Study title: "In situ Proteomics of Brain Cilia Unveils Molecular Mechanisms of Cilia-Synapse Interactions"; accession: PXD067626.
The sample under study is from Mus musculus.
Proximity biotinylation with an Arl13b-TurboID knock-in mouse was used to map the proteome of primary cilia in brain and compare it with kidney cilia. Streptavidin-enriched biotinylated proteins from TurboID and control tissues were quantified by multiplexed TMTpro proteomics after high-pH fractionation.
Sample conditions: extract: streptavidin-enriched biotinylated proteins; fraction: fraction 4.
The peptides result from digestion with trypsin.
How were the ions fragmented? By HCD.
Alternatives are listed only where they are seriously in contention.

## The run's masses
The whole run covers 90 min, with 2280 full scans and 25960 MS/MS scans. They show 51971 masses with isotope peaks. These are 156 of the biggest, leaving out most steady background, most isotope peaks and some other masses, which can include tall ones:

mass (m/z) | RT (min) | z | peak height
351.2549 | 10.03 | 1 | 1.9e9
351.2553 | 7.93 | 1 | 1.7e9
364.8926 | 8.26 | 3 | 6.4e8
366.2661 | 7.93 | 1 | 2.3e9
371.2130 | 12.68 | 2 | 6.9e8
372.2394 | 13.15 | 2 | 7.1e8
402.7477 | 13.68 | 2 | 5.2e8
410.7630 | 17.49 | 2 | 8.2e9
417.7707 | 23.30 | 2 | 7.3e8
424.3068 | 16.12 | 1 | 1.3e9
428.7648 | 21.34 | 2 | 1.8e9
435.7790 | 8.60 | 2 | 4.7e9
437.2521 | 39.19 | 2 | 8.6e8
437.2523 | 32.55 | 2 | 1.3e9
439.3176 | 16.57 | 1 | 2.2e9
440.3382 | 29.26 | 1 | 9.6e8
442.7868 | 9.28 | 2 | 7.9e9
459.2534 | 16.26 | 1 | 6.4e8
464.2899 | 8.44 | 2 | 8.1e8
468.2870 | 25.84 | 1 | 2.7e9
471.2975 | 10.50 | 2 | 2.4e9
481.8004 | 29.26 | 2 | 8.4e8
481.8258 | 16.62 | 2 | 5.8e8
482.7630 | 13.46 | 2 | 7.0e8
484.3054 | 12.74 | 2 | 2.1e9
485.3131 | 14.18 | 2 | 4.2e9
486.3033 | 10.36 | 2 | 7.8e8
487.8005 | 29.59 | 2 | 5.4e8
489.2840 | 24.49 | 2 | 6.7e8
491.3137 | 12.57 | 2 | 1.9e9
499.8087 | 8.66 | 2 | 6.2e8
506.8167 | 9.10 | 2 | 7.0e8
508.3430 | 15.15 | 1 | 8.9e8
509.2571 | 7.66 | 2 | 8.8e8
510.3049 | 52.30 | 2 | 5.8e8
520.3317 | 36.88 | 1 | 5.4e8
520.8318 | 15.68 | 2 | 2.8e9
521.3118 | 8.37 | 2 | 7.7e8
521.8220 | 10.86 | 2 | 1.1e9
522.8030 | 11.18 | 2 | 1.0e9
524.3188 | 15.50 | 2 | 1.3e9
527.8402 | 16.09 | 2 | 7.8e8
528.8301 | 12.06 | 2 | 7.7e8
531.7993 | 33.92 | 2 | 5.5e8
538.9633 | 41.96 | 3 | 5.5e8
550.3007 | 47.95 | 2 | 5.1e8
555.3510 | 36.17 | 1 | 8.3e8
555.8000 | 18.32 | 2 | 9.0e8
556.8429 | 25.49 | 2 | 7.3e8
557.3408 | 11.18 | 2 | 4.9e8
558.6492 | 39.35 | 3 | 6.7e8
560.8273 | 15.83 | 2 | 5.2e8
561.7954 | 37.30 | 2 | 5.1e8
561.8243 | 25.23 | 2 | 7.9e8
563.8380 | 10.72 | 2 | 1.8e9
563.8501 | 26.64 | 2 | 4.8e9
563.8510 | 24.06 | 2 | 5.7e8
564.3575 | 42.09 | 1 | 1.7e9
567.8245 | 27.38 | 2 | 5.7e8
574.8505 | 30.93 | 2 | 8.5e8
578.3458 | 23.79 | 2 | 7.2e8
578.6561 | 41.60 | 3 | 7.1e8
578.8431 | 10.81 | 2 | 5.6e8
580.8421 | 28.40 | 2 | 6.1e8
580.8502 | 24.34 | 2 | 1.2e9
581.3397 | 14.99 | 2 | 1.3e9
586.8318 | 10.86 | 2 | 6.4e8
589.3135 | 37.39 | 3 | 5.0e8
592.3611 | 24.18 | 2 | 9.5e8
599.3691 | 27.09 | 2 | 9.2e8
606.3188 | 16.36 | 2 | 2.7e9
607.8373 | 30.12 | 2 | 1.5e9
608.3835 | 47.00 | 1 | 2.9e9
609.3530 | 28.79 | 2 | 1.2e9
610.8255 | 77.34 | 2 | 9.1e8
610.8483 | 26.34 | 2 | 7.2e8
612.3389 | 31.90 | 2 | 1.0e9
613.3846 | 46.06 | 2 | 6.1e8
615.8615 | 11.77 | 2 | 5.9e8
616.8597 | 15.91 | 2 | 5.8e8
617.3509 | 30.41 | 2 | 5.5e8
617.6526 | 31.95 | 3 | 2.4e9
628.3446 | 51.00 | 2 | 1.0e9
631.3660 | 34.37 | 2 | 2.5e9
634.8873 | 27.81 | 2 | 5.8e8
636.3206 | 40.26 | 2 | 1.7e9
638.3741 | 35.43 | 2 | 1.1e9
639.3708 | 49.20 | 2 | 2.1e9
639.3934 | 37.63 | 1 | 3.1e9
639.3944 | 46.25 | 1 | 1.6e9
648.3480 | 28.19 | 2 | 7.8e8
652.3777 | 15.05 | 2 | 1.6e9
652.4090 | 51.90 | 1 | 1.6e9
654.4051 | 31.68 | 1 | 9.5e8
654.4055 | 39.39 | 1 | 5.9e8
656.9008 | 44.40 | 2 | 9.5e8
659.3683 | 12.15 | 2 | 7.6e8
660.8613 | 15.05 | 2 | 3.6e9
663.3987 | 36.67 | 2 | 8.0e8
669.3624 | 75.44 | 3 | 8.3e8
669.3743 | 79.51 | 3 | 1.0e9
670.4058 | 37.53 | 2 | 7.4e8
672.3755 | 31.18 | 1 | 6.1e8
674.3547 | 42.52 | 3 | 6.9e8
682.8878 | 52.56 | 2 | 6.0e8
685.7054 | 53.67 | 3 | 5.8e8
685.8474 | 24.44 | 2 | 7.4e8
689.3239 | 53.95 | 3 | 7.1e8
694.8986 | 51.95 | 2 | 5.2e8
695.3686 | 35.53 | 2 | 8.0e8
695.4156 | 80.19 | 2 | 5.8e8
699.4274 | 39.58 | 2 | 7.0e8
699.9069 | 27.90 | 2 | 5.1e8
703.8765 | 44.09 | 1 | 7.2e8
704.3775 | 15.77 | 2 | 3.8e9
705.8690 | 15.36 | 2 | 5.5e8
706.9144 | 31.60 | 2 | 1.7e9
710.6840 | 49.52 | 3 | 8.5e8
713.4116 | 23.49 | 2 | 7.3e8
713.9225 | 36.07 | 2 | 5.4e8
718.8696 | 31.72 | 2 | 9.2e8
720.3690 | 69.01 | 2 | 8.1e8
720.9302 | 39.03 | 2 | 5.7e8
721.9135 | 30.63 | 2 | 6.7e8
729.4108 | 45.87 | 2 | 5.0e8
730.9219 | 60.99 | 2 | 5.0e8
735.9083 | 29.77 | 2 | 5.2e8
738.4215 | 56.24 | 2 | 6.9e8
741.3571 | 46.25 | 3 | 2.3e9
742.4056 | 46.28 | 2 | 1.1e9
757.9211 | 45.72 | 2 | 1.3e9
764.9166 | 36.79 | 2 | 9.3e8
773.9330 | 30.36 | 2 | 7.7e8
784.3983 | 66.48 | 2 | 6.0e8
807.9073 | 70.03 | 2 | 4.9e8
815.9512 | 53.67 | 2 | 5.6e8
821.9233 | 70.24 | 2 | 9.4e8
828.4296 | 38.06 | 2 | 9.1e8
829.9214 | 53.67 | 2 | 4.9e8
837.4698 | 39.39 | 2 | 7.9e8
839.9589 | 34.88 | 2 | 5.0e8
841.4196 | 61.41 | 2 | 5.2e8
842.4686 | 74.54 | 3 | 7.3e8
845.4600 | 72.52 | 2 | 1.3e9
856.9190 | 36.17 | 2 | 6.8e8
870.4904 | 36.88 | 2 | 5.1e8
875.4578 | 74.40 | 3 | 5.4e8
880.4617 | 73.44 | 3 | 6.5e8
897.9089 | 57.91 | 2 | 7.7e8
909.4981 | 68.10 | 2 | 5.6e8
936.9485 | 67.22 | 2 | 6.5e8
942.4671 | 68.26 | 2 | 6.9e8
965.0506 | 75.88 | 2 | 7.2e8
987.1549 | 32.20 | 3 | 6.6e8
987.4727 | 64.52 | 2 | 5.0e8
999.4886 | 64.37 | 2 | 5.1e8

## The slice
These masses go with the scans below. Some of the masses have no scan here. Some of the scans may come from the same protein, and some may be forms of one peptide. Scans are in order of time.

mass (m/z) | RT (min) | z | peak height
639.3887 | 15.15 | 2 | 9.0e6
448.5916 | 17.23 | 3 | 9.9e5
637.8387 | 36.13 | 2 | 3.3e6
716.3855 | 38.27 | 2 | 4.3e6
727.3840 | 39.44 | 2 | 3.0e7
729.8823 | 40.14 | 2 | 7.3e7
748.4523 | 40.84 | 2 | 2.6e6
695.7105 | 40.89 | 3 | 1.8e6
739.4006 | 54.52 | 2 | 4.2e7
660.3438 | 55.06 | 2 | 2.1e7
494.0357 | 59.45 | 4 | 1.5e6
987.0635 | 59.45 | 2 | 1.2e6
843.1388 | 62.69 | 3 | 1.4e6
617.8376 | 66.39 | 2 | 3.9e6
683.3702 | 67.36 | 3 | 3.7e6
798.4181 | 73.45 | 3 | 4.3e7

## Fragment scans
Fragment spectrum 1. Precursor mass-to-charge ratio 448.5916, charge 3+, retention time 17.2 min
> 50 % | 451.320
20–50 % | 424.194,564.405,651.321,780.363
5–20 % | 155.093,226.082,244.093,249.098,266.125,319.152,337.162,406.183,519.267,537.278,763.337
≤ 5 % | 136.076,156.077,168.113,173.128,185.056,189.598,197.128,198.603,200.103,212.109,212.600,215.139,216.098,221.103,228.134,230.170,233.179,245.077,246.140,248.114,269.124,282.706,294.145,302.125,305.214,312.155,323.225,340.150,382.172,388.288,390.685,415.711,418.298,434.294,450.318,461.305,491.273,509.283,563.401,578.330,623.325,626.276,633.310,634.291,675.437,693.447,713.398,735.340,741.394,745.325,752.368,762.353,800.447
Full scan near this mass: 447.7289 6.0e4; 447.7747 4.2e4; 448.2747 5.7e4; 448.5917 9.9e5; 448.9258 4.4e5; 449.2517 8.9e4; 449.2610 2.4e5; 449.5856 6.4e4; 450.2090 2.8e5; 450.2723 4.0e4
Interpreted peaks: {"y1 +K(tmtpro)": 451.320, "y2 +L": 564.405, "y2 2+": 282.706, "y3 +E": 693.447, "b2 +HQ": 266.125, "b3 +A": 337.162, "b4 +S": 424.194, "b4 2+": 212.600, "b5 +I": 537.278, "b6 +N": 651.321, "b7 +E": 780.363, "b7 2+": 390.685, "y1-NH3": 434.294, "y3-H2O": 675.437, "b2-H2O": 248.114, "b2-NH3": 249.098, "b3-H2O": 319.152, "b4-H2O": 406.183, "b5-H2O": 519.267, "b6-H2O": 633.310, "b6-NH3": 634.291, "b7-H2O": 762.353, "b7-NH3": 763.337, "b7-NH3 2+": 382.172, "a5": 509.283, "a6": 623.325, "a7": 752.368, "int QA": 200.103, "int NE-CO": 216.098, "int NE-H2O": 226.082, "int IN": 228.134, "int NE": 244.093, "intact tag": 305.214}
Assignment: HQASINELK(tmtpro)
Reliability: confident, 99%
Close rivals: n/a

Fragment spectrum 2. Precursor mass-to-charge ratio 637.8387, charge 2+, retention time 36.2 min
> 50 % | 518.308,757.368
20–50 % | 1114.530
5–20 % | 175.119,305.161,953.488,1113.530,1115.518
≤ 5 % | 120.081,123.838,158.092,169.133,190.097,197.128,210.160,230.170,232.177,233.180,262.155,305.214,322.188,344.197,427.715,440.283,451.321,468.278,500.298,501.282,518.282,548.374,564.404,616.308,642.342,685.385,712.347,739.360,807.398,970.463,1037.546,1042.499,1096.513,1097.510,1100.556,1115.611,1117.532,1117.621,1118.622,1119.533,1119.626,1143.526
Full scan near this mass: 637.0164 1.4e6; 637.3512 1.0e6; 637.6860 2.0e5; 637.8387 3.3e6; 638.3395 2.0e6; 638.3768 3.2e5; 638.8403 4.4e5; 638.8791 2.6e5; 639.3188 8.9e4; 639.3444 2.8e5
Interpreted peaks: {"y1 +R": 175.119, "y2 +F": 322.188, "y4 +PV": 518.308, "y7 +SSD": 807.398, "b1 +(tmtpro)-Y": 468.278, "b3 +SS": 642.342, "b4 +D": 757.368, "b6 +PV": 953.488, "b7 +F": 1100.556, "y1-NH3": 158.092, "y2-NH3": 305.161, "y4-H2O": 500.298, "y4-NH3": 501.282, "y5-NH3": 616.308, "b4-H2O": 739.360, "a1": 440.283, "int PV-CO": 169.133, "int PV": 197.128, "int PVF": 344.197, "immonium F": 120.081, "intact tag": 305.214}
Assignment: (tmtpro)-YSSDPVFR
Reliability: confident, 98%
Close rivals: n/a

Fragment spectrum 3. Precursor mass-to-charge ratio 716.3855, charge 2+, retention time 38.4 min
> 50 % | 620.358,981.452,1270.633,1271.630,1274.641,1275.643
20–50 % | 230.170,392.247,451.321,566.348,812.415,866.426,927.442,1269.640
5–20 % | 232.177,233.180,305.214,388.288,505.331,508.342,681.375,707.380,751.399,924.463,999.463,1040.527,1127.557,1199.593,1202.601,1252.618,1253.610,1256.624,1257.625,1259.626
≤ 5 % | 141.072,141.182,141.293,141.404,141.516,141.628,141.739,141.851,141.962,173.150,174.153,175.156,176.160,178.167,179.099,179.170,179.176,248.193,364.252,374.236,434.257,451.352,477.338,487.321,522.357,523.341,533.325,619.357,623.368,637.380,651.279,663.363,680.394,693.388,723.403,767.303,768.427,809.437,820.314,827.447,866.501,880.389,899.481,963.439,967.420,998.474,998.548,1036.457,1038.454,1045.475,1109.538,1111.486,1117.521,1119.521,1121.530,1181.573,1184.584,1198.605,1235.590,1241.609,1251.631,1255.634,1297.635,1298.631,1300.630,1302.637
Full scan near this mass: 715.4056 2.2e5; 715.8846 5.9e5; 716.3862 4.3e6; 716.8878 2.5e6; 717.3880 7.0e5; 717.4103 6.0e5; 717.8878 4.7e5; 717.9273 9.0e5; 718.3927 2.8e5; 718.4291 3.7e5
Interpreted peaks: {"y1 +K(tmtpro)": 451.321, "y2 +D": 566.348, "y3 +D": 681.375, "y4 +M": 812.415, "y5 +D": 927.442, "y6 +L": 1040.527, "b1 +(tmtpro)-S": 392.247, "b2 +L": 505.331, "b3 +D": 620.358, "b4 +M": 751.399, "b5 +D": 866.426, "b6 +D": 981.452, "y3-H2O": 663.363, "b2-H2O": 487.321, "b6-H2O": 963.439, "a1": 364.252, "a2": 477.338, "a4": 723.403, "p-H2O 2+": 707.380, "intact tag": 305.214}
Assignment: (tmtpro)-SLDMDDK(tmtpro)
Reliability: confident, 99%
Close rivals: n/a

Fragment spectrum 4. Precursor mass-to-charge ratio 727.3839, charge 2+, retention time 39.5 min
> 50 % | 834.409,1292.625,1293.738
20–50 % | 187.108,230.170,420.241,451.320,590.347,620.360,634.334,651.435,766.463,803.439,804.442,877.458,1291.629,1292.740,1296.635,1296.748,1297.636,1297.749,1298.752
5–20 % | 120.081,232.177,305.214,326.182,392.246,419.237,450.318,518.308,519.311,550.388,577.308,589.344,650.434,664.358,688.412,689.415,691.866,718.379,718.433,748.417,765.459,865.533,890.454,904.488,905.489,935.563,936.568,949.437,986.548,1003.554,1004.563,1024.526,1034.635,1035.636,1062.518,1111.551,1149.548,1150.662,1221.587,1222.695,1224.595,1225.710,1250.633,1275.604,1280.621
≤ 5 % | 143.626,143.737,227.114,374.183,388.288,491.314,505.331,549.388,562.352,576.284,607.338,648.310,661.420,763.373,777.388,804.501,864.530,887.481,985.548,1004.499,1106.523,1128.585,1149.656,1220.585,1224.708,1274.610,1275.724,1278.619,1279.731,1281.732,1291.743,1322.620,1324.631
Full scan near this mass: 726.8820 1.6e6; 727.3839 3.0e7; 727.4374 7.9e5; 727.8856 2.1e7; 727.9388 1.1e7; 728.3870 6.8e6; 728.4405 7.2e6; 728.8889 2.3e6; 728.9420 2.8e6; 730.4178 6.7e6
Interpreted peaks: {"y2 +PA": 187.108, "y5 +FSR": 577.308, "y7 +AE": 777.388, "y8 +G": 834.409, "y9 +D": 949.437, "y10 +L": 1062.518, "b1 +(tmtpro)-S": 392.246, "b2 +L": 505.331, "b3 +D": 620.360, "b5 +GA": 748.417, "b6 +E": 877.458, "b7 +F": 1024.526, "b8 +S": 1111.551, "b9 2+ +R": 634.334, "y3-NH3": 326.182, "b9-NH3": 1250.633, "p-H2O 2+": 718.379, "immonium F": 120.081, "intact tag": 305.214}
Assignment: (tmtpro)-SLDGAEFSRPA
Reliability: confident, 99%
Close rivals: n/a

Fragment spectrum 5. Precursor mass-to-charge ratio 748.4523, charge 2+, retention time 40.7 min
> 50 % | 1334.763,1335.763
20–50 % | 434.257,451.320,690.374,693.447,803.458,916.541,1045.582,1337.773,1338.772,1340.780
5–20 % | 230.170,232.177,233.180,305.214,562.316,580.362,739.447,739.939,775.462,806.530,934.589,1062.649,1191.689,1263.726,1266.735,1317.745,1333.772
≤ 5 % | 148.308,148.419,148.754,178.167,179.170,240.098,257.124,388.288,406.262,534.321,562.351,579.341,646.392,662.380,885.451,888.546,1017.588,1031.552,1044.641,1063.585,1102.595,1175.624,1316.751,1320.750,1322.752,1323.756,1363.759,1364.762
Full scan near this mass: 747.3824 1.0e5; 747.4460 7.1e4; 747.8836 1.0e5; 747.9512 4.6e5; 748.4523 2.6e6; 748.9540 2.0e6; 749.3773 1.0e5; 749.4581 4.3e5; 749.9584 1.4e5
Interpreted peaks: {"y1 +K(tmtpro)": 451.320, "y2 +E": 580.362, "y3 +L": 693.447, "y4 +I": 806.530, "y5 +Q": 934.589, "y6 +Q": 1062.649, "b1 +(tmtpro)-E": 434.257, "b2 +Q": 562.316, "b3 +Q": 690.374, "b4 +I": 803.458, "b5 +L": 916.541, "b6 +E": 1045.582, "y2-H2O": 562.351, "y6-H2O": 1044.641, "a1": 406.262, "a2": 534.321, "a3": 662.380, "a4": 775.462, "a5": 888.546, "a6": 1017.588, "p-H2O 2+": 739.447, "p-NH3 2+": 739.939, "int QQ": 257.124, "intact tag": 305.214}
Assignment: (tmtpro)-EQQILEK(tmtpro)
Reliability: fairly confident, 95%
Close rivals: n/a

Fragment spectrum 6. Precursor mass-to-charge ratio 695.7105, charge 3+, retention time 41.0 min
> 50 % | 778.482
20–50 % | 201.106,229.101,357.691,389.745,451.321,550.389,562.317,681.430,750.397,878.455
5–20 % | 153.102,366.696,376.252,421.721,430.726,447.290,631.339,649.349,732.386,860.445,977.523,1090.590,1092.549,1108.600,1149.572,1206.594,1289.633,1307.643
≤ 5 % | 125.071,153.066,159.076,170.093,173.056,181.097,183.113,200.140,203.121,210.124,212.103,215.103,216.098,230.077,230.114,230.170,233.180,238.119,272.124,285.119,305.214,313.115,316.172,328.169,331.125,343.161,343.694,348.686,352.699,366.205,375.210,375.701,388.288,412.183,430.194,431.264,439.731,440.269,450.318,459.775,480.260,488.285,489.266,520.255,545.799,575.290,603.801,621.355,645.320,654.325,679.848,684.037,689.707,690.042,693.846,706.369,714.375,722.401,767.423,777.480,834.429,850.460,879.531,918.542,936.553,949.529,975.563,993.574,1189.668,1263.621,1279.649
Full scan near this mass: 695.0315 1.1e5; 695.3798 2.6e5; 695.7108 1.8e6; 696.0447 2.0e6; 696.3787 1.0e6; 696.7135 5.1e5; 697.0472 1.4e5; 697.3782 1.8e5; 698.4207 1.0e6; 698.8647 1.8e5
Interpreted peaks: {"y1 +K(tmtpro)": 451.321, "y2 +V": 550.389, "y3 +M": 681.430, "y4 +P": 778.482, "y4 2+": 389.745, "y5 +T": 879.531, "y5 2+": 440.269, "y6 +G": 936.553, "y7 +G": 993.574, "y8 +D": 1108.600, "b1 +(tmtpro)-A": 376.252, "b2 +A": 447.290, "b3 +D": 562.317, "b4 +S": 649.349, "b5 +T": 750.397, "b6 +Q": 878.455, "b7 +V": 977.523, "b8 +D": 1092.549, "b9 +G": 1149.572, "b10 +G": 1206.594, "b11 +T": 1307.643, "y5-H2O 2+": 431.264, "y6-H2O": 918.542, "y6-H2O 2+": 459.775, "y7-H2O": 975.563, "y7-H2O 2+": 488.285, "y8-H2O": 1090.590, "y8-H2O 2+": 545.799, "y9-H2O": 1189.668, "b4-H2O": 631.339, "b5-H2O": 732.386, "b6-H2O": 860.445, "b11-H2O": 1289.633, "a4": 621.355, "a5": 722.401, "a6": 850.460, "a7": 949.529, "a11": 1279.649, "p-H2O 3+": 689.707, "p-NH3 3+": 690.042, "int GT": 159.076, "int DG": 173.056, "int PM-CO": 201.106, "int TQ-H2O": 212.103, "int VD": 215.103, "int GGT": 216.098, "int PM": 229.101, "int DGG": 230.077, "int TQ": 230.114, "int VDG": 272.124, "int PMV": 328.169, "int DGGT": 331.125, "int QVD": 343.161, "intact tag": 305.214}
Assignment: (tmtpro)-AADSTQVDGGTPMVK(tmtpro)
Reliability: confident, 99%
Close rivals: n/a

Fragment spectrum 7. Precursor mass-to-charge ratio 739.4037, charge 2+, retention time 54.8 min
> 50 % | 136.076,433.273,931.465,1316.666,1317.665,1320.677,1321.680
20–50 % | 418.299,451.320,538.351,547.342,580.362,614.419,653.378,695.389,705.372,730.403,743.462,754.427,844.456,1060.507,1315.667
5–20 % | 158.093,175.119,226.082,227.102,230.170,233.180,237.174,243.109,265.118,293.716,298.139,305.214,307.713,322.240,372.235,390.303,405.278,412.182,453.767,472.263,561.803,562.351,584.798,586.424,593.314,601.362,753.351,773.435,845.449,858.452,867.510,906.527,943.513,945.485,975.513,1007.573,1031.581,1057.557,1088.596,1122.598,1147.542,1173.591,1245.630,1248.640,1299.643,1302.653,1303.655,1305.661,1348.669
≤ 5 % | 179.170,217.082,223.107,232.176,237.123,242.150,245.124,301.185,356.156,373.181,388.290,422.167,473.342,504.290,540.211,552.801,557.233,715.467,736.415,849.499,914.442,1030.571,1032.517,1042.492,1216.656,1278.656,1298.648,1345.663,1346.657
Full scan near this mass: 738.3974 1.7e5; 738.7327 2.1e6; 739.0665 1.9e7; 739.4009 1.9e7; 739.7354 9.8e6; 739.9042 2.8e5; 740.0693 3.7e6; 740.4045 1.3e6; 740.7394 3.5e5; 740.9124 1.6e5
Interpreted peaks: {"y1 +R": 175.119, "y6": 705.372, "y8 +PE": 931.465, "y9 +E": 1060.507, "b1 +(tmtpro)-I": 418.299, "b2 +E": 547.342, "b4 +PE": 773.435, "b6 +AM": 975.513, "b7 +L": 1088.596, "b8 +Q": 1216.656, "y1-NH3": 158.093, "y2-NH3": 245.124, "y3-NH3": 373.181, "y8-NH3": 914.442, "y9-H2O": 1042.492, "a1": 390.303, "p-H2O 2+": 730.403, "int PEA": 298.139, "intact tag": 305.214}
Assignment: (tmtpro)-IEPEAMLQSR
Reliability: confident, 99%
Close rivals: n/a

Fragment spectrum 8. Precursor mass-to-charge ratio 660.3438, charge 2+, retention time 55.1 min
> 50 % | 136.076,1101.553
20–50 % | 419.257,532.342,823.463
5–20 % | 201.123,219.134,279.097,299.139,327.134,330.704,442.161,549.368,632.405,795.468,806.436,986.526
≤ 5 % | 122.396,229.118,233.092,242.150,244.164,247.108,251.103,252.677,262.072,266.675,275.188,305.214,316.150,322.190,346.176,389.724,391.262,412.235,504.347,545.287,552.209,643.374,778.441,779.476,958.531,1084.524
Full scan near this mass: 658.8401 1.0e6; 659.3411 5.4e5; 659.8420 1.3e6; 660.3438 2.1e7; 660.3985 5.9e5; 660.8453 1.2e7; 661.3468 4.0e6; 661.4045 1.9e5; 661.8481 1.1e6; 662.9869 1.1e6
Interpreted peaks: {"y2 +IS": 219.134, "b1 +(tmtpro)-N": 419.257, "b2 +L": 532.342, "b4 +QY": 823.463, "b5 +Y": 986.526, "b6 +D": 1101.553, "y2-H2O": 201.123, "y3-H2O": 316.150, "b3-NH3": 643.374, "b4-NH3": 806.436, "b6-NH3": 1084.524, "a1": 391.262, "a2": 504.347, "a3": 632.405, "a4": 795.468, "a5": 958.531, "int DI": 229.118, "int LQ": 242.150, "int YD-CO": 251.103, "int YD": 279.097, "int YY-CO": 299.139, "int YY": 327.134, "int YYD": 442.161, "immonium Y": 136.076, "intact tag": 305.214}
Assignment: (tmtpro)-NLQYYDIS
Reliability: confident, 98%
Close rivals: n/a

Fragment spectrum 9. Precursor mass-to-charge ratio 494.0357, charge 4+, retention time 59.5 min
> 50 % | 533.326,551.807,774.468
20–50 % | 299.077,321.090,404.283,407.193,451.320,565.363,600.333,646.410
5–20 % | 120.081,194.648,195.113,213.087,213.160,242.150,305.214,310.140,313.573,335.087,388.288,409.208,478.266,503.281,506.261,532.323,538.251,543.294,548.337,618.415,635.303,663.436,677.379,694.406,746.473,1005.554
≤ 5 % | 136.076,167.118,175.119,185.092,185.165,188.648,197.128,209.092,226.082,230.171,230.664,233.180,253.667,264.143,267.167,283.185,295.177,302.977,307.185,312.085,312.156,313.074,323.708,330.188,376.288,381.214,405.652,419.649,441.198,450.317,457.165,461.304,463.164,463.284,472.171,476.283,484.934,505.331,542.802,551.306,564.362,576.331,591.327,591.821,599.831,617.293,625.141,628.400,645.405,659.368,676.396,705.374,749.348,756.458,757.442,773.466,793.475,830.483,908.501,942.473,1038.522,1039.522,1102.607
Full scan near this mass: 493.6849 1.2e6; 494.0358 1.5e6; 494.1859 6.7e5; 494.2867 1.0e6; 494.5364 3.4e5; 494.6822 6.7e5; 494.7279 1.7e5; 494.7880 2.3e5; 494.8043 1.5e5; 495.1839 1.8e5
Interpreted peaks: {"y1 +K(tmtpro)": 451.320, "y2 +N": 565.363, "y2 2+": 283.185, "y3 +E": 694.406, "y4 +V": 793.475, "y5 +D": 908.501, "y6 +P": 1005.554, "y6 2+": 503.281, "y7 +P": 1102.607, "y7 2+": 551.807, "y8 2+ +P": 600.333, "b1 +(tmtpro)-V": 404.283, "b2 +E": 533.326, "b3 +L": 646.410, "b4 +Q": 774.468, "y2-NH3": 548.337, "y3-H2O": 676.396, "y3-NH3": 677.379, "y7-H2O 2+": 542.802, "y7-NH3 2+": 543.294, "y8-H2O 2+": 591.327, "y8-NH3 2+": 591.821, "b3-H2O": 628.400, "b4-H2O": 756.458, "b4-NH3": 757.442, "a1": 376.288, "a2": 505.331, "a3": 618.415, "a4": 746.473, "int PP-CO": 167.118, "int PD-CO": 185.092, "int PP": 195.113, "int PD": 213.087, "int LQ": 242.150, "int PPD": 310.140, "int PDV": 312.156, "int PPPD": 407.193, "int PPDV": 409.208, "int PDVE": 441.198, "int PPPDV": 506.261, "int PPDVE": 538.251, "int PPPDVE": 635.303, "intact tag": 305.214}
Assignment: (tmtpro)-VELQPPPDVENK(tmtpro)
Reliability: confident, 99%
Close rivals: n/a

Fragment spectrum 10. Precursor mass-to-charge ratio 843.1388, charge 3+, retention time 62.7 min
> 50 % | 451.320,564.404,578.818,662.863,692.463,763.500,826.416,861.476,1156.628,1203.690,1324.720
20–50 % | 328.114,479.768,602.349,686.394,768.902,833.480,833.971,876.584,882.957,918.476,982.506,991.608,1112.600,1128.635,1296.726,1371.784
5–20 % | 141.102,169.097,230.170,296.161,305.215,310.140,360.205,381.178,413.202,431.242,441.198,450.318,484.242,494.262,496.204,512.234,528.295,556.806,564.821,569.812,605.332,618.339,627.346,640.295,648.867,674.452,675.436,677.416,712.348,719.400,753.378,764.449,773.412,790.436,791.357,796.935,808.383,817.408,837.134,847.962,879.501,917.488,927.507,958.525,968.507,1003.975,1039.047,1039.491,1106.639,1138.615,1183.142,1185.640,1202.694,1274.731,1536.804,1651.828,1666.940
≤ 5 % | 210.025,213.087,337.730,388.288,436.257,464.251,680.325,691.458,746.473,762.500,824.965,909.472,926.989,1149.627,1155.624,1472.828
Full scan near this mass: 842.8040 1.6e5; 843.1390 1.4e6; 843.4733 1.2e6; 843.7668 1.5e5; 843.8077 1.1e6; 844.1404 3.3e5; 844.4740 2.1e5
Interpreted peaks: {"y1 +K(tmtpro)": 451.320, "y2 +L": 564.404, "y3 +Q": 692.463, "y4 +A": 763.500, "y5 +L": 876.584, "y6 +D": 991.608, "y7 +D": 1106.639, "y8 +P": 1203.690, "y8 2+": 602.349, "y9 +A": 1274.731, "y10 +P": 1371.784, "y10 2+": 686.394, "y11 +T": 1472.828, "y13 +PP": 1666.940, "y13 2+": 833.971, "b3 +(tmtpro)-REE": 719.400, "b3 2+": 360.205, "b4 +A": 790.436, "b5 +A": 861.476, "b5 2+": 431.242, "b6 +P": 958.525, "b6 2+": 479.768, "b7 2+ +P": 528.295, "b8 +T": 1156.628, "b8 2+": 578.818, "b9 2+ +P": 627.346, "b10 +A": 1324.720, "b10 2+": 662.863, "b12 +PD": 1536.804, "b12 2+": 768.902, "b13 +D": 1651.828, "b13 2+": 826.416, "b14 2+ +L": 882.957, "b15 2+ +A": 918.476, "b16 2+ +Q": 982.506, "b17 2+ +L": 1039.047, "y3-H2O": 674.452, "y3-NH3": 675.436, "y4-NH3": 746.473, "y13-H2O 2+": 824.965, "b4-NH3": 773.412, "b8-H2O": 1138.615, "b8-H2O 2+": 569.812, "b9-H2O 2+": 618.339, "b13-H2O 2+": 817.408, "b15-H2O 2+": 909.472, "a5": 833.480, "a8": 1128.635, "a10": 1296.726, "p-H2O 3+": 837.134, "int AP-CO": 141.102, "int AP": 169.097, "int PD": 213.087, "int PPT": 296.161, "int PDD": 328.114, "int PAPD": 381.178, "int PDDL": 441.198, "int PPTPA": 464.251, "int PAPDD": 496.204, "int PDDLA": 512.234, "int PDDLAQ": 640.295, "intact tag": 305.215}
Assignment: (tmtpro)-REEAAPPTPAPDDLAQLK(tmtpro)
Reliability: confident, 99%
Close rivals: n/a

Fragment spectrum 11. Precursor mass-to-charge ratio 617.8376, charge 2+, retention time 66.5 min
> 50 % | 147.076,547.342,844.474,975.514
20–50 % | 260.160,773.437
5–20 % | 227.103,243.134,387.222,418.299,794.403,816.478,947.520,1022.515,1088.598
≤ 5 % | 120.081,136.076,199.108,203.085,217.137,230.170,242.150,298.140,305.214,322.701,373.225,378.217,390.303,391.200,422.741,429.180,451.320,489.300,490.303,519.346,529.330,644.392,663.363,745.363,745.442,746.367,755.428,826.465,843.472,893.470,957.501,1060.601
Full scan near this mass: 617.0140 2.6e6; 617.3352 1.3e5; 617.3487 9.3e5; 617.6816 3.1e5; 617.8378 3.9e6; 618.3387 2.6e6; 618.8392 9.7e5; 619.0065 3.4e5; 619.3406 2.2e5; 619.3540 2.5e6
Relative to scan 7, this peptide measures about 243.13 Da lighter. Recurring here: that scan's b1, b2, b4, b6 and b7.
Interpreted peaks: {"y1 +Q": 147.076, "y2 +L": 260.160, "y3 +M": 391.200, "b1 +(tmtpro)-I": 418.299, "b2 +E": 547.342, "b3 +P": 644.392, "b4 +E": 773.437, "b5 +A": 844.474, "b6 +M": 975.514, "b7 +L": 1088.598, "y2-H2O": 242.150, "y2-NH3": 243.134, "b2-H2O": 529.330, "b4-H2O": 755.428, "b5-H2O": 826.465, "b6-H2O": 957.501, "a1": 390.303, "a2": 519.346, "a4": 745.442, "a5": 816.478, "a6": 947.520, "a7": 1060.601, "int EP-CO": 199.108, "int AM": 203.085, "int EP": 227.103, "int PEA": 298.140, "int PEAM": 429.180, "intact tag": 305.214}
Assignment: (tmtpro)-IEPEAMLQ
Reliability: confident, 99%
Close rivals: n/a

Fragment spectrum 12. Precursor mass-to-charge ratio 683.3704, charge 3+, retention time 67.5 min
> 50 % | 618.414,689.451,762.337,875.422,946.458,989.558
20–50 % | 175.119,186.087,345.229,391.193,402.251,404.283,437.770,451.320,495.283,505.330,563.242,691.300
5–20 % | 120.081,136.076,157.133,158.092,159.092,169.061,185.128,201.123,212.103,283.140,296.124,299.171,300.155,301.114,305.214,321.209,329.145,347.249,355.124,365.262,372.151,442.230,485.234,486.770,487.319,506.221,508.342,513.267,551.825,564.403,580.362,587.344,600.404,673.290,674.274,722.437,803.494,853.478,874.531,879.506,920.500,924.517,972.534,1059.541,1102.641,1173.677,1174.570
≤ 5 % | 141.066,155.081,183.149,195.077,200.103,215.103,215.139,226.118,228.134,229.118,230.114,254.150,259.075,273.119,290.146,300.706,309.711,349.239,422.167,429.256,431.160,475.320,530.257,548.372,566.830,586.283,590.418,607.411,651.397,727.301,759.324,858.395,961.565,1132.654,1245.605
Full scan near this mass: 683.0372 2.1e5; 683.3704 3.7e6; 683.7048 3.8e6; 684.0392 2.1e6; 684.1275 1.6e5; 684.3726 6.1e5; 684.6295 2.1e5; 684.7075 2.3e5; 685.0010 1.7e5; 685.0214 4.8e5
Interpreted peaks: {"y1 +R": 175.119, "y2 +D": 290.146, "y3 +T": 391.193, "y4 +D": 506.221, "y5 +G": 563.242, "y6 +Q": 691.300, "y7 +A": 762.337, "y8 +L": 875.422, "y9 +A": 946.458, "y10 +L": 1059.541, "y11 +D": 1174.570, "y12 +A": 1245.605, "b1 +(tmtpro)-V": 404.283, "b2 +T": 505.330, "b3 +I": 618.414, "b4 +A": 689.451, "b5 +N": 803.494, "b6 +A": 874.531, "b7 +D": 989.558, "b8 +L": 1102.641, "b9 +A": 1173.677, "y1-NH3": 158.092, "y2-NH3": 273.119, "y6-H2O": 673.290, "y6-NH3": 674.274, "y8-NH3": 858.395, "b2-H2O": 487.319, "b3-H2O": 600.404, "b7-NH3": 972.534, "a3": 590.418, "a7": 961.565, "int IA-CO": 157.133, "int IA": 185.128, "int AN": 186.087, "int AQ": 200.103, "int DL-CO": 201.123, "int TI": 215.139, "int DL": 229.118, "int IAN": 299.171, "int ADL": 300.155, "int NAD": 301.114, "int ANAD": 372.151, "intact tag": 305.214}
Assignment: (tmtpro)-VTIANADLALAQGDTDR
Reliability: confident, 99%
Close rivals: n/a

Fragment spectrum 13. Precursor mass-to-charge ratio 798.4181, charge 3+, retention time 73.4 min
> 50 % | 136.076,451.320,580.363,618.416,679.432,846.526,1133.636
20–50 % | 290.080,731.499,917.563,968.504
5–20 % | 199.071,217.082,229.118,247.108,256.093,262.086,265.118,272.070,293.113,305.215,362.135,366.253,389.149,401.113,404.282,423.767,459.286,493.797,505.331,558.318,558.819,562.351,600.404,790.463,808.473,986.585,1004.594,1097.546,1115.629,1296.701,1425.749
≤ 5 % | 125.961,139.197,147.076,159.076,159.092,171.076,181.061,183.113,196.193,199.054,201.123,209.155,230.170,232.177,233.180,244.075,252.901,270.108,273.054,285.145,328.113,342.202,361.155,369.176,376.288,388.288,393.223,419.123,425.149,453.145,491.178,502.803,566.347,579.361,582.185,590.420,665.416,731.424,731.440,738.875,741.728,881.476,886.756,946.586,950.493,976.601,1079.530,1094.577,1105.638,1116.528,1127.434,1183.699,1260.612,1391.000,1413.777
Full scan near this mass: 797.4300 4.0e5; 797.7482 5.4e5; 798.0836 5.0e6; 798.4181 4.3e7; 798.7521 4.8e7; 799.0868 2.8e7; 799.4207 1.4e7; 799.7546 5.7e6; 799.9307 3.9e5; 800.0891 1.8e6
Interpreted peaks: {"y1 +K(tmtpro)": 451.320, "y2 +E": 580.363, "y3 +V": 679.432, "y4 +E": 808.473, "y5 +C(cam)": 968.504, "y6 +E": 1097.546, "y7 +Y": 1260.612, "b1 +(tmtpro)-V": 404.282, "b2 +T": 505.331, "b3 +L": 618.416, "b4 +L": 731.499, "b5 +D": 846.526, "b6 +A": 917.563, "b7 +S": 1004.594, "b8 +E": 1133.636, "b9 +Y": 1296.701, "b10 +E": 1425.749, "y2-H2O": 562.351, "y4-H2O": 790.463, "y5-H2O": 950.493, "y6-H2O": 1079.530, "b3-H2O": 600.404, "b7-H2O": 986.585, "b8-H2O": 1115.629, "a1": 376.288, "a3": 590.420, "a7": 976.601, "a8": 1105.638, "int AS": 159.076, "int SE-H2O": 199.071, "int LD-CO": 201.123, "int SE": 217.082, "int LD": 229.118, "int EC(cam)-CO": 262.086, "int EY-CO": 265.118, "int EC(cam)-H2O": 272.070, "int EC(cam)": 290.080, "int EY": 293.113, "int LLD": 342.202, "int C(cam)EV": 389.149, "int EC(cam)E-H2O": 401.113, "int EC(cam)E": 419.123, "int YEC(cam)": 453.145, "int EYEC(cam)": 582.185, "immonium Y": 136.076, "intact tag": 305.215}
Assignment: (tmtpro)-VTLLDASEYEC(cam)EVEK(tmtpro)
Reliability: confident, 99%
Close rivals: n/a

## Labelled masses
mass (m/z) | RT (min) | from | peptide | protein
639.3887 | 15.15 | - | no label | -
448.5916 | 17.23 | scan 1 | HQASINELK(tmtpro) | Epb41l1
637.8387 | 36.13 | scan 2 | (tmtpro)-YSSDPVFR | Ttc21b
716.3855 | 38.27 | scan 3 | (tmtpro)-SLDMDDK(tmtpro) | Epb41l1
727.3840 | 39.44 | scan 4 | (tmtpro)-SLDGAEFSRPA | Epb41l1
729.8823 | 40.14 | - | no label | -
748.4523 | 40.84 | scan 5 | (tmtpro)-EQQILEK(tmtpro) | Map7d2 (or a close relative)
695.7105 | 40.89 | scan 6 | (tmtpro)-AADSTQVDGGTPMVK(tmtpro) | Epb41l1
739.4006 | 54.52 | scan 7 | (tmtpro)-IEPEAMLQSR | Epb41l1
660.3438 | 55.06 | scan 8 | (tmtpro)-NLQYYDIS | Rasl2-9 (or a close relative)
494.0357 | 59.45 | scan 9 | (tmtpro)-VELQPPPDVENK(tmtpro) | Map7d2
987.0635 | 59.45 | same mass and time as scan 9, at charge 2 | (tmtpro)-VELQPPPDVENK(tmtpro) | Map7d2
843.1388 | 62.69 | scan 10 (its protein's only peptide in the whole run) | (tmtpro)-REEAAPPTPAPDDLAQLK(tmtpro) | Mtdh (rests on one peptide)
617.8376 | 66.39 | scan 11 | (tmtpro)-IEPEAMLQ | Epb41l1
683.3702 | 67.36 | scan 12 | (tmtpro)-VTIANADLALAQGDTDR | Ttc21b
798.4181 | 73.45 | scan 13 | (tmtpro)-VTLLDASEYEC(cam)EVEK(tmtpro) | Epb41l1

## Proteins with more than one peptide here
- Scans 1, 3, 4, 6, 7, 11 and 13: 7 peptides of Band 4.1-like protein 1 (Epb41l1, Q9Z2H5). These scans cover residues 60-66, 101-115, 430-440, 507-515, 710-719 and 722-736 of its 879 residues.
- Scans 2 and 12: 2 peptides of Tetratricopeptide repeat protein 21B (Ttc21b, Q0HA38). These scans cover residues 33-40 and 655-671 of its 1315 residues.
- Scans 5 and 9: 2 peptides of MAP7 domain-containing protein 2 (Map7d2, A2AG50). These scans cover residues 95-101 and 613-624 of its 781 residues. 1 of the peptides could also come from a close relative.